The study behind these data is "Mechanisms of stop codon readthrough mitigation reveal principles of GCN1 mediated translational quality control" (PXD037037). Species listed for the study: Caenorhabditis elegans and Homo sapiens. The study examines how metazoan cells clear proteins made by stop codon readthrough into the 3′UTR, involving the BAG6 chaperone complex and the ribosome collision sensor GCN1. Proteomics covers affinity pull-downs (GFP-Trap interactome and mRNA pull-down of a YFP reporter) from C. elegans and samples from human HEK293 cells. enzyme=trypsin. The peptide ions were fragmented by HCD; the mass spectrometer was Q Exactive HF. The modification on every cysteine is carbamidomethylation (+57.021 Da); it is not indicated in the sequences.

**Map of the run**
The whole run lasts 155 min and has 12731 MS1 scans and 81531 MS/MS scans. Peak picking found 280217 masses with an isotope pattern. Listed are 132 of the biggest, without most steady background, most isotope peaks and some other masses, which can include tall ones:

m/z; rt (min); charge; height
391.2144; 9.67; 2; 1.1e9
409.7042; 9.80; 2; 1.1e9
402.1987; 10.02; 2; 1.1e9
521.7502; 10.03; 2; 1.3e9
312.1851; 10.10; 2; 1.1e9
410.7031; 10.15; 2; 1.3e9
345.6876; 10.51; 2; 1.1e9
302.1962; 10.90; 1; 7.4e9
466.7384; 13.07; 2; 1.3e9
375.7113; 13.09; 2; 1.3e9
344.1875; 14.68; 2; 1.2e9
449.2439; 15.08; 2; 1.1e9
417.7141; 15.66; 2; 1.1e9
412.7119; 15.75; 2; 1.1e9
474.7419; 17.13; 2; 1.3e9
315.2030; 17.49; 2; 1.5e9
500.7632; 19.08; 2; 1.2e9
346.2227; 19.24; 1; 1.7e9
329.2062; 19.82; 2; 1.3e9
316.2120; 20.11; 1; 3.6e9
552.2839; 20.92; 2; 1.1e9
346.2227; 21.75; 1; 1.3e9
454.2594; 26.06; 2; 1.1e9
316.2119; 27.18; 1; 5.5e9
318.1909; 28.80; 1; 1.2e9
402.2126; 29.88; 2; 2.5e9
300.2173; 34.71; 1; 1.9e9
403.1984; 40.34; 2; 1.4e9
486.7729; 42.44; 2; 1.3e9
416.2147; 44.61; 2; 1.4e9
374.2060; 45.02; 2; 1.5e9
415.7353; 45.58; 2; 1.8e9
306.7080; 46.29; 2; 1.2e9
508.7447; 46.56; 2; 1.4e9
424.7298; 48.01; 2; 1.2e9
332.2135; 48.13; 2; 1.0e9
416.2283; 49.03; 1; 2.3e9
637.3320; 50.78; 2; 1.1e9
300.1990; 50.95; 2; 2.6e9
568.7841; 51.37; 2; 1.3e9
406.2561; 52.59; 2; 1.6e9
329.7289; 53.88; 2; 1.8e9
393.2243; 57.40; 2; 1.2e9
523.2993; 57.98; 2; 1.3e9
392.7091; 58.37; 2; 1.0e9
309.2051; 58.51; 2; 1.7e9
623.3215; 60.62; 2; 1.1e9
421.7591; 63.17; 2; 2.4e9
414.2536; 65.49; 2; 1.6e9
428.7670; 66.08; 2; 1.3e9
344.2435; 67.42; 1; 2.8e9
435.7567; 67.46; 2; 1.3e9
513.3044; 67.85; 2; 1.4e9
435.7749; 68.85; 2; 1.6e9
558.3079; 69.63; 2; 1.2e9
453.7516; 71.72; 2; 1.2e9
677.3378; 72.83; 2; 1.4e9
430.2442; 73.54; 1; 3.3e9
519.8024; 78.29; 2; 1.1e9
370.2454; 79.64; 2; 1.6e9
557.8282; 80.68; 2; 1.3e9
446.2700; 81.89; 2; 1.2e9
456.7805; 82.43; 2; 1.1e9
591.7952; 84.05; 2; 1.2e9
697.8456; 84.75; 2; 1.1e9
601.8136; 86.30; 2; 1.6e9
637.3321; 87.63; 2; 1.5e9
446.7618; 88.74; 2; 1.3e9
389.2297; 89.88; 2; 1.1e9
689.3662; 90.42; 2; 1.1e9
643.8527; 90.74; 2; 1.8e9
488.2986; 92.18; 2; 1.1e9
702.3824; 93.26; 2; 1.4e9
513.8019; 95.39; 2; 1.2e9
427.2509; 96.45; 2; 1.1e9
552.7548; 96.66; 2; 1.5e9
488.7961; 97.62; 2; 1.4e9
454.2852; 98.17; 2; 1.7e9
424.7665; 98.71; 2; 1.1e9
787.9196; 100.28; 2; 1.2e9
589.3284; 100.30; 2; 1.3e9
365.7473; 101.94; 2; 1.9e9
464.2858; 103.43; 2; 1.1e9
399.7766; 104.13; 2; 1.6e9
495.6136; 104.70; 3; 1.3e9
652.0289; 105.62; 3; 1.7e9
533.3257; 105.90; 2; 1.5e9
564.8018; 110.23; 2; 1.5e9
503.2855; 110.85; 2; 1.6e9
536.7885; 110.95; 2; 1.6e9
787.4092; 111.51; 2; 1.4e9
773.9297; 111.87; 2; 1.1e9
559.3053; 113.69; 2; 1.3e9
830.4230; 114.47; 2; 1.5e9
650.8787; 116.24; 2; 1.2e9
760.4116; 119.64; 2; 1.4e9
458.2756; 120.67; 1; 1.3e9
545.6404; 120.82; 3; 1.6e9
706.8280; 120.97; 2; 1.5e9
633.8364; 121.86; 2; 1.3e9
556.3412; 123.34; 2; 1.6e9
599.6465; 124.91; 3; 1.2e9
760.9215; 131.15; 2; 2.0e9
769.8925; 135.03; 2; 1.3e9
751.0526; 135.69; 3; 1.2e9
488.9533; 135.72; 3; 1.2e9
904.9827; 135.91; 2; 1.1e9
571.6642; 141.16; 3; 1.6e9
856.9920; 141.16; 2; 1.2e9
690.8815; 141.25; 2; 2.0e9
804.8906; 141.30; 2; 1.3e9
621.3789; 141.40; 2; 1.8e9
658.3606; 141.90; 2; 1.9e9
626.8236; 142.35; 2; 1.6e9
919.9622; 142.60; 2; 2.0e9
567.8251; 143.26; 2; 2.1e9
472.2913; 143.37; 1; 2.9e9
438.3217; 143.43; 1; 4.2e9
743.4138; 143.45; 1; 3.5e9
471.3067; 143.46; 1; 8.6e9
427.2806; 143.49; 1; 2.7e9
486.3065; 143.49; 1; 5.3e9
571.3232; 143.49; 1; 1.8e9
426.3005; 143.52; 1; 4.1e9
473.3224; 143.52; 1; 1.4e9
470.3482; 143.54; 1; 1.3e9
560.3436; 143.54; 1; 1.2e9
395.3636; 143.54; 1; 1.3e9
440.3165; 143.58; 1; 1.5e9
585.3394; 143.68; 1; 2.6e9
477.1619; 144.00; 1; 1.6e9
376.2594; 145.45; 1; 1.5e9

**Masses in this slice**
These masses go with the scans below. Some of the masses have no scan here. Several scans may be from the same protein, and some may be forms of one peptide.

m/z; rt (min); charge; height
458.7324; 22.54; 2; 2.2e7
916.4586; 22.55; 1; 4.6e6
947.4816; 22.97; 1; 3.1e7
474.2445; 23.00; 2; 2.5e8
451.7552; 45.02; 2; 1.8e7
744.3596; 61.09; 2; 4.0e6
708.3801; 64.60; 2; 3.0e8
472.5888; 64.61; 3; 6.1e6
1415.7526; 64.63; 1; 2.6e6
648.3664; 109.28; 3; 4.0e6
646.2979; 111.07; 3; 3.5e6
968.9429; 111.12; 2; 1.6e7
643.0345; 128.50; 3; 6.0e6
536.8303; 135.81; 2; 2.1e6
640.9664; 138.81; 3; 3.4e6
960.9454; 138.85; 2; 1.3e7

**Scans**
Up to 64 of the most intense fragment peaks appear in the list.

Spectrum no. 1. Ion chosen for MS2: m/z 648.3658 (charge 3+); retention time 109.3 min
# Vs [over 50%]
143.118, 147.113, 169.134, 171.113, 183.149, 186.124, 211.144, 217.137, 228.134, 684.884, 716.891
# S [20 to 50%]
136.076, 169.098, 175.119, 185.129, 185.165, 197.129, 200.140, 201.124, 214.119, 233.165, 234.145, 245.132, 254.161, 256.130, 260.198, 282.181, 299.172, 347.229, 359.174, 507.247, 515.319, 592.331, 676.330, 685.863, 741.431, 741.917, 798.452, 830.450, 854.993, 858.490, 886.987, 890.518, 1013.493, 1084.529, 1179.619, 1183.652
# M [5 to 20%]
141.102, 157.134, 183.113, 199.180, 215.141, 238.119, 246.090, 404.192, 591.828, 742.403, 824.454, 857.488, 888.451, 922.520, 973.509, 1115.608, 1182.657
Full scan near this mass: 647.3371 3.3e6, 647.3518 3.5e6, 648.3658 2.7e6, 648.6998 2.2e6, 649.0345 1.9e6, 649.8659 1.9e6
Annotated peaks: 143.12 (a2), 147.11 (y1), 171.11 (b2), 201.12 (y4-NH3++), 238.12 (PAS-H2O internal), 256.13 (PAS internal), 260.20 (y2), 299.17 (ALN internal), 347.23 (y3), 515.32 (y5), 684.88 (y13-CH4SO++), 716.89 (y13++), 798.45 (y15-CH4SO++), 824.45 (y8-CH4SO), 830.45 (y15++), 854.99 (y16-CH4SO++), 886.99 (y16++), 888.45 (y8), 922.52 (y17++), 1115.61 (y11-CH4SO), 1179.62 (y11)
Proposed peptides:
1) VALNLPRPPPPEM[+15.9949]PASLK (firm, 99%)

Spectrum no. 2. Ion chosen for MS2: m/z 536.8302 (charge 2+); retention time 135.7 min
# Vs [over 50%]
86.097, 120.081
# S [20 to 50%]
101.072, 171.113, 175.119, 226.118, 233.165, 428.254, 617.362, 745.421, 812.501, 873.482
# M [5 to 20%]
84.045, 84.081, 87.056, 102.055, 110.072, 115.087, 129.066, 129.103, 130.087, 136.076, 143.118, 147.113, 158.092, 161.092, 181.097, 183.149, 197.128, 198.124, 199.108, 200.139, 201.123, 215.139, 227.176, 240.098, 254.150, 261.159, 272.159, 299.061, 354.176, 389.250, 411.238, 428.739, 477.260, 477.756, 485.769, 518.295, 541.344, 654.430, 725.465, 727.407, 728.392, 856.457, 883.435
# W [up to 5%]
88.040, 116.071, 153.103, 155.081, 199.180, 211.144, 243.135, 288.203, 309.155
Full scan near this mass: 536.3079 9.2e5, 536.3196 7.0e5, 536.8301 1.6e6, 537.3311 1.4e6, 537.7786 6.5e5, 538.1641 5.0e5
Annotated peaks: 86.10 (immonium L/I), 120.08 (immonium F), 155.08 (PG internal), 158.09 (y1-NH3), 175.12 (y1), 183.15 (IP-CO internal), 199.18 (LI-CO internal), 211.14 (IP internal), 227.18 (LI internal), 233.17 (a2), 254.15 (PGV internal), 261.16 (b2), 272.16 (SAL internal), 411.24 (y4-NH3), 541.34 (y5), 654.43 (y6), 725.47 (y7), 812.50 (y8)
Proposed peptides:
1) LFSALIPGVR (firm, 99%)

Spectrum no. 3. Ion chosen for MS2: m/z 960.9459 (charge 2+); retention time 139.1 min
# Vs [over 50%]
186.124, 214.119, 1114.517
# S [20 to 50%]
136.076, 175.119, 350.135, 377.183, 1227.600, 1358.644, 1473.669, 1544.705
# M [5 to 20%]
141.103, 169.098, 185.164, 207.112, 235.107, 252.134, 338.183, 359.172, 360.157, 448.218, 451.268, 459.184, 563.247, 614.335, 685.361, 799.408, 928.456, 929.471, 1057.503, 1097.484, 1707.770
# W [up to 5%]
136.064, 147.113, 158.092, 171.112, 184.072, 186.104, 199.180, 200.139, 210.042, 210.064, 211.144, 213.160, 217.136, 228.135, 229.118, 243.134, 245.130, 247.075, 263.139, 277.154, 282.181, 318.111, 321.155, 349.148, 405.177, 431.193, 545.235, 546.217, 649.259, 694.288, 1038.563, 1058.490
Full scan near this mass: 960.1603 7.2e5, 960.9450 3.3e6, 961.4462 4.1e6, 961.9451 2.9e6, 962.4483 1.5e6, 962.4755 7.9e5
Annotated peaks: 136.08 (immonium Y), 158.09 (y1-NH3), 171.11 (LG internal), 175.12 (y1), 186.12 (a2), 207.11 (YA-CO internal), 214.12 (b2), 235.11 (YA internal), 247.08 (DM internal), 263.14 (VY internal), 277.15 (YL internal), 318.11 (ADM internal), 321.16 (y2-NH3), 338.18 (y2), 350.14 (YAD internal), 359.17 (b3-H2O), 360.16 (b3-NH3), 377.18 (b3), 431.19 (b4-NH3), 448.22 (b4), 451.27 (y3), 545.24 (b5-H2O), 546.22 (b5-NH3), 563.25 (b5), 614.34 (y4), 685.36 (y5), 694.29 (b6), 799.41 (y6), 928.46 (y7), 1057.50 (y8), 1097.48 (y9-NH3), 1114.52 (y9), 1227.60 (y10), 1358.64 (y11), 1473.67 (y12), 1544.71 (y13), 1707.77 (y14)
Proposed peptides:
1) NVYADMLGEENAYLYR (firm, 99%)

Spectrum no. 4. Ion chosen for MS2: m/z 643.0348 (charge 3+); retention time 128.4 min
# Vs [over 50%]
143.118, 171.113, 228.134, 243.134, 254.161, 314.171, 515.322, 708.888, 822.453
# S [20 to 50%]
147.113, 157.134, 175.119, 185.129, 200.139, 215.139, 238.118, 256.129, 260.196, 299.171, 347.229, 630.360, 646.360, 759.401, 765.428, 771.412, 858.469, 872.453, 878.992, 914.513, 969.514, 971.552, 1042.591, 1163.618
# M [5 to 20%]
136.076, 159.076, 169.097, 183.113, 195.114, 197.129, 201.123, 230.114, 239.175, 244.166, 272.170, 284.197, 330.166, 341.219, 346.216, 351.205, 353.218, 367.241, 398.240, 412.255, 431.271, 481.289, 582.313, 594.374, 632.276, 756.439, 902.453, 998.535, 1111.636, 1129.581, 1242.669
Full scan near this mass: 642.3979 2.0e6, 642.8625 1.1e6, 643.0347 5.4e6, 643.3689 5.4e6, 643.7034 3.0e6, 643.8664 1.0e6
Relative to scan 1, the neutral mass is about 15.99 Da lighter. Recurring here: scan 1's b2, y1, y2, y3 and y5. Moved by the same mass, divided by the ion's charge: scan 1's y8 to 872.45, y11 to 1163.62, y13++ to 708.89, y15++ to 822.45, y16++ to 878.99.
Annotated peaks: 143.12 (a2), 147.11 (y1), 157.13 (AL-CO internal), 159.08 (AS internal), 169.10 (PA internal), 171.11 (b2), 185.13 (AL internal), 195.11 (PP internal), 200.14 (LN-CO internal), 201.12 (y4-NH3++), 228.13 (LN internal), 238.12 (PAS-H2O internal), 254.16 (PR internal), 256.13 (PAS internal), 260.20 (y2), 284.20 (b3), 299.17 (ALN internal), 341.22 (LNL internal), 347.23 (y3), 398.24 (b4), 412.26 (ALNL internal), 431.27 (b8++), 481.29 (NLPR internal), 515.32 (y5), 582.31 (y11++), 646.36 (y6), 708.89 (y13++), 765.43 (y14++), 822.45 (y15++), 872.45 (y8), 878.99 (y16++), 914.51 (y17++), 969.51 (y9), 1163.62 (y11)
Proposed peptides:
1) VALNLPRPPPPEMPASLK (firm, 99%)

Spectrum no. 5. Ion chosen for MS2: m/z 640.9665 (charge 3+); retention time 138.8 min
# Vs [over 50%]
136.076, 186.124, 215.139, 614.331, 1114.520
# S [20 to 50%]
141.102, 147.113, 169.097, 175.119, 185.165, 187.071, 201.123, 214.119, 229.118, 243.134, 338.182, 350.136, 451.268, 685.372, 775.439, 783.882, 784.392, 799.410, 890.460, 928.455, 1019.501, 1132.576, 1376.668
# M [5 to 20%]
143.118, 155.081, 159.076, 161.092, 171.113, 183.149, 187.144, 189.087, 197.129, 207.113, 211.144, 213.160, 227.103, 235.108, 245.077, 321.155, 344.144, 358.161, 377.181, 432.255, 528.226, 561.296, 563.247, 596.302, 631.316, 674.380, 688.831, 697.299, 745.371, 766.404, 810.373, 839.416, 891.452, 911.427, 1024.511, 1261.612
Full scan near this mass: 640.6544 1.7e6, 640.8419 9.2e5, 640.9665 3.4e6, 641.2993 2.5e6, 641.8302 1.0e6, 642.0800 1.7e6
Same neutral mass as scan 3, at another charge and at about the same time. The peaks in common include scan 3's y1, y2, y3, y4, y5, y6, y7 and y9.
Annotated peaks: 136.08 (immonium Y), 175.12 (y1), 186.12 (a2), 214.12 (b2), 321.16 (y2-NH3), 338.18 (y2), 350.14 (YAD internal), 377.18 (b3), 451.27 (y3), 563.25 (b5), 614.33 (y4), 685.37 (y5), 799.41 (y6), 911.43 (y7-NH3), 928.46 (y7), 1114.52 (y9)
Proposed peptides:
1) NVYADMLGEENAYLYR (firm, 99%)

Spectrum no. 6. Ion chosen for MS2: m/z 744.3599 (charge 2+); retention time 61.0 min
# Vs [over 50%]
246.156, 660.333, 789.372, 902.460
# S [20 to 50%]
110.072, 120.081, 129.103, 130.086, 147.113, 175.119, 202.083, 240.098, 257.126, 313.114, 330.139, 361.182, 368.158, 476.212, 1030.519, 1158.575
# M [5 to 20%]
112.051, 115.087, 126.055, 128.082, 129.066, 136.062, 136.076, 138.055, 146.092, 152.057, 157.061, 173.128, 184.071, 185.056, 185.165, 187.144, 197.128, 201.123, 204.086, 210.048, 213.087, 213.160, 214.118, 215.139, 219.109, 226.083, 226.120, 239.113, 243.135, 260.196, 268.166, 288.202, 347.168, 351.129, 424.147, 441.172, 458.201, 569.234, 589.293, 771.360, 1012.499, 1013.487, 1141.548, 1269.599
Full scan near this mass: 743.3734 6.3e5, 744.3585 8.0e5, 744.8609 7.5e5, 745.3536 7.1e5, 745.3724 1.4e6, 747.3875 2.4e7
Annotated peaks: 175.12 (y1), 184.07 (b2-H2O), 185.06 (b2-NH3), 202.08 (b2), 215.14 (IE-CO internal), 243.14 (IE internal), 246.16 (y2), 257.13 (QQ internal), 313.11 (b3-NH3), 330.14 (b3), 361.18 (y3), 441.17 (b4-NH3), 458.20 (b4), 476.21 (y4), 569.23 (b5-NH3), 589.29 (y5), 660.33 (y6), 771.36 (y7-H2O), 789.37 (y7), 902.46 (y8), 1012.50 (b9), 1013.49 (y9-NH3), 1030.52 (y9), 1141.55 (y10-NH3), 1158.58 (y10), 1269.60 (y11-NH3)
Proposed peptides:
1) SNQQQIEALDDAR (firm, 99%)

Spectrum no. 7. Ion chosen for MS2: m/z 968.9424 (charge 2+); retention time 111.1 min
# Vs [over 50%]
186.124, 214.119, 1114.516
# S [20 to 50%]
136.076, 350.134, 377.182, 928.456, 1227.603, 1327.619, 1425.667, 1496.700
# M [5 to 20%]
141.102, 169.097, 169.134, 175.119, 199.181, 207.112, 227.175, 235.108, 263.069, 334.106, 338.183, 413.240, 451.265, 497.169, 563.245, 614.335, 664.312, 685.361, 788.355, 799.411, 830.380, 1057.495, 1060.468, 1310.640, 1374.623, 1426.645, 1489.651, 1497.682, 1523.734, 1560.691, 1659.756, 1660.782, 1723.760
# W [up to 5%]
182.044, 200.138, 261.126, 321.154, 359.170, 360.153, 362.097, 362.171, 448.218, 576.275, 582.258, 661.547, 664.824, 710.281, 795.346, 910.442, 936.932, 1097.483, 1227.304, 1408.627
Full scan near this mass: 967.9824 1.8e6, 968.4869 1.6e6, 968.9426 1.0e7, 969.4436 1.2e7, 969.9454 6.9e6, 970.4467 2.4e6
Compared with scan 5, this peptide measures about 15.99 Da heavier. The peaks in common include that scan's y1, y2, y3, y4, y5, y6, y7 and y9.
Annotated peaks: 136.08 (immonium Y), 175.12 (y1), 186.12 (a2), 207.11 (YA-CO internal), 214.12 (b2), 235.11 (YA internal), 261.13 (M[+15.9949]L internal), 263.07 (DM[+15.9949] internal), 321.15 (y2-NH3), 334.11 (ADM[+15.9949] internal), 338.18 (y2), 350.13 (YAD internal), 359.17 (b3-H2O), 360.15 (b3-NH3), 377.18 (b3), 448.22 (b4), 451.27 (y3), 497.17 (YADM[+15.9949] internal), 563.25 (b5), 614.34 (y4), 685.36 (y5), 710.28 (b6), 799.41 (y6), 910.44 (y7-H2O), 928.46 (y7), 1057.50 (y8), 1097.48 (y9-NH3), 1114.52 (y9), 1227.60 (y10), 1310.64 (y11-CH4SO), 1374.62 (y11), 1425.67 (y12-CH4SO), 1489.65 (y12), 1496.70 (y13-CH4SO), 1560.69 (y13), 1659.76 (y14-CH4SO), 1723.76 (y14)
Proposed peptides:
1) NVYADM[+15.9949]LGEENAYLYR (firm, 99%)
Further peaks fit a co-eluting peptide: LLADPVPGISANPDESNAR/2 at m/z 968.50, with 227.18 (b2), 413.24 (b4), 576.28 (y5), 788.36 (y7), 1060.47 (y10), 1327.62 (y13), 1523.73 (y15)

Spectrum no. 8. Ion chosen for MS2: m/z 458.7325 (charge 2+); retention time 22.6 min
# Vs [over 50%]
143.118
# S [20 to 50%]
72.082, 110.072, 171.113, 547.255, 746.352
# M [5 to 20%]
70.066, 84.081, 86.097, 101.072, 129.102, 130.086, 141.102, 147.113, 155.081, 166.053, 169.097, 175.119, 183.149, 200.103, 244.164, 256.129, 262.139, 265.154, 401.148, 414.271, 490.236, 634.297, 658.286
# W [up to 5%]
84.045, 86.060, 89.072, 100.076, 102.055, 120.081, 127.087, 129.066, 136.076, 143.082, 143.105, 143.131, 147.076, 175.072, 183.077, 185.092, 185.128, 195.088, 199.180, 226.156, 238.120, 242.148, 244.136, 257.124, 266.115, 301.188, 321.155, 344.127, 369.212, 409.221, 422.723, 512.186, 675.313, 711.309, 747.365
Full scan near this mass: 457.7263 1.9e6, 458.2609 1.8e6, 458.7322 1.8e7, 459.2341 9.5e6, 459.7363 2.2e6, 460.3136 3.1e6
Annotated peaks: 70.07 (immonium P), 72.08 (immonium V), 84.05 (immonium Q-NH3), 84.08 (immonium K-NH3), 101.07 (immonium Q), 127.09 (GP-CO internal), 129.10 (y1-H2O), 130.09 (y1-NH3), 143.12 (a2), 147.11 (y1), 155.08 (GP internal), 171.11 (b2), 200.10 (AQ internal), 242.15 (b3), 257.12 (AQG internal), 262.14 (y2), 344.13 (PMD internal), 401.15 (GPMD internal), 409.22 (b5-H2O), 490.24 (y4), 547.26 (y5), 658.29 (y6-NH3), 675.31 (y6), 746.35 (y7)
Proposed peptides:
1) AVAQGPMDK (firm, 99%)

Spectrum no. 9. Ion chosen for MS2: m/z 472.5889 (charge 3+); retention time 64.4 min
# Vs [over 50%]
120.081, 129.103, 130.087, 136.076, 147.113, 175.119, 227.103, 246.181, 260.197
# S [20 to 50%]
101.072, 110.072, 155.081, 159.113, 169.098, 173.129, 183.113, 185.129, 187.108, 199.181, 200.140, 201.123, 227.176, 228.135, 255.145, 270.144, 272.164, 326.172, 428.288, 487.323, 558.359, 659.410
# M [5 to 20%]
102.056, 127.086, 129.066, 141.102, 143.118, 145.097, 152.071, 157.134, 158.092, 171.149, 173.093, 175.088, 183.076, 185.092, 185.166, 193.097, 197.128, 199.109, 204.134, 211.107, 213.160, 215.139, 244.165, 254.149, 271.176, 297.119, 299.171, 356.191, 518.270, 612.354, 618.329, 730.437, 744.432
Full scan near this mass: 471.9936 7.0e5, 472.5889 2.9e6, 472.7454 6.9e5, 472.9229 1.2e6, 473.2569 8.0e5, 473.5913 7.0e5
Annotated peaks: 101.07 (immonium Q), 129.10 (y1-H2O), 130.09 (y1-NH3), 147.11 (y1), 200.14 (a2), 211.11 (b2-NH3), 228.14 (b2), 244.17 (y5++), 260.20 (y2), 299.17 (AGGI internal), 356.19 (b3), 487.32 (y5), 558.36 (y6), 659.41 (y7), 730.44 (y8)
Proposed peptides:
1) LNQDSQATAGGILK (firm, 99%)

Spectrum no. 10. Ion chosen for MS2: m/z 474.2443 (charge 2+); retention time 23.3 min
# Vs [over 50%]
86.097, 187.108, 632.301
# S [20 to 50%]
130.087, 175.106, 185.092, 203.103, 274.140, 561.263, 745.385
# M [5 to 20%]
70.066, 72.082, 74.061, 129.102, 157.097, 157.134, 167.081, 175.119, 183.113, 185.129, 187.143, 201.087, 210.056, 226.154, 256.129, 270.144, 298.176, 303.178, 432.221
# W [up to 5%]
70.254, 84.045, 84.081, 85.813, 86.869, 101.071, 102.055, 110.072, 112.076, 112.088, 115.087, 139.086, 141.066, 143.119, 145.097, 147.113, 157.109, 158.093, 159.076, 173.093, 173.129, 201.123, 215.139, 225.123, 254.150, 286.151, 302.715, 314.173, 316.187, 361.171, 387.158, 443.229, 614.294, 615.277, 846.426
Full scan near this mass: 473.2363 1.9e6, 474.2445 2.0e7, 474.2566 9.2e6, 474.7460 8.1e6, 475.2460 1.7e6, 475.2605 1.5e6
Annotated peaks: 74.06 (a1), 84.05 (immonium E-H2O), 86.10 (immonium L/I), 102.06 (immonium E), 112.09 (immonium R-NH3), 157.11 (y1-H2O), 157.13 (IA-CO internal), 158.09 (y1-NH3), 173.09 (AE-CO internal), 175.11 (a2), 175.12 (y1), 185.09 (b2-H2O), 185.13 (IA internal), 187.14 (TI-CO internal), 201.09 (AE internal), 203.10 (b2), 215.14 (TI internal), 286.15 (y3-NH3), 298.18 (b3-H2O), 303.18 (y3), 314.17 (IAE internal), 316.19 (b3), 432.22 (y4), 561.26 (y5), 614.29 (y6-H2O), 615.28 (y6-NH3), 632.30 (y6), 745.39 (y7), 846.43 (y8)
Proposed peptides:
1) TTIAEEGAR (firm, 99%)

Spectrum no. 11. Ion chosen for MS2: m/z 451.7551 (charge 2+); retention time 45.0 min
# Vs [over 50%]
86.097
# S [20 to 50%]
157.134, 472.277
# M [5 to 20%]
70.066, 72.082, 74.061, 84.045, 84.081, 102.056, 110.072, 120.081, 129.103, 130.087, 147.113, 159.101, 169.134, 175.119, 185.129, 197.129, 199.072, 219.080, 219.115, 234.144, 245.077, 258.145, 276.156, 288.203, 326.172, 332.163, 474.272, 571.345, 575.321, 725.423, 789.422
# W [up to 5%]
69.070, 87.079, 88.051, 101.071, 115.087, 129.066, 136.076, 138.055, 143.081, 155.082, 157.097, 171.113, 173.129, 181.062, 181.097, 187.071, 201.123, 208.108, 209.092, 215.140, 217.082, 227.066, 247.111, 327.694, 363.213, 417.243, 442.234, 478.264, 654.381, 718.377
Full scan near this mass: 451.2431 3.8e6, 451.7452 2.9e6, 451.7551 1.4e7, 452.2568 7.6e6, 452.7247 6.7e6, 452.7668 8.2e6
Annotated peaks: 70.07 (immonium P), 72.08 (immonium V), 84.05 (immonium E-H2O), 84.08 (immonium K-NH3), 86.10 (immonium L/I), 102.06 (immonium E), 129.10 (y1-H2O), 130.09 (y1-NH3), 147.11 (y1), 157.13 (a2), 169.13 (VP-CO internal), 185.13 (b2), 197.13 (VP internal), 219.08 (AM[+15.9949] internal), 219.12 (M[+15.9949]V-CO internal), 247.11 (M[+15.9949]V internal), 258.15 (y2-H2O), 276.16 (y2), 326.17 (PVE internal), 332.16 (b3), 472.28 (y4), 571.35 (y5), 654.38 (y6-CH4SO), 718.38 (y6), 725.42 (y7-CH4SO), 789.42 (y7)
Proposed peptides:
1) IAM[+15.9949]VPVEK (firm, 99%)

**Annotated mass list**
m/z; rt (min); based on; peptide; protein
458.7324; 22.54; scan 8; AVAQGPMDK; rps-12
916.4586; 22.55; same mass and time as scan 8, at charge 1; AVAQGPMDK; rps-12
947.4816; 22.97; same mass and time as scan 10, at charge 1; TTIAEEGAR; F01G4.6
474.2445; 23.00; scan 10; TTIAEEGAR; F01G4.6
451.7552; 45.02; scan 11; IAM[+15.9949]VPVEK; plin-1
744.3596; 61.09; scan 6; SNQQQIEALDDAR; ecps-1
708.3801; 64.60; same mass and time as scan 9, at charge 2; LNQDSQATAGGILK; F01G4.6
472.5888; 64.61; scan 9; LNQDSQATAGGILK; F01G4.6
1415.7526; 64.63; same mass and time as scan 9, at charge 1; LNQDSQATAGGILK; F01G4.6
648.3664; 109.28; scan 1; VALNLPRPPPPEM[+15.9949]PASLK; F01G4.6
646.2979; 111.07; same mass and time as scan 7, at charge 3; NVYADM[+15.9949]LGEENAYLYR; F01G4.6
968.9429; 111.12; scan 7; NVYADM[+15.9949]LGEENAYLYR; F01G4.6
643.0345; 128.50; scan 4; VALNLPRPPPPEMPASLK; F01G4.6
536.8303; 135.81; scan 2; LFSALIPGVR; ecps-1
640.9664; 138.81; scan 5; NVYADMLGEENAYLYR; F01G4.6
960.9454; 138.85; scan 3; NVYADMLGEENAYLYR; F01G4.6

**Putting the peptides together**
- Scans 1, 3, 4, 5, 7, 9 and 10: 4 peptides of Phosphate carrier protein, mitochondrial (F01G4.6, P40614). These scans cover residues 87-95, 124-139, 269-282 and 316-333 of its 340 residues.
- Scans 2 and 6: 2 peptides of Proteasome component Ecm29 N-terminal domain-containing protein (ecps-1, Q18983). These scans cover residues 1294-1306 and 1379-1388 of its 1810 residues.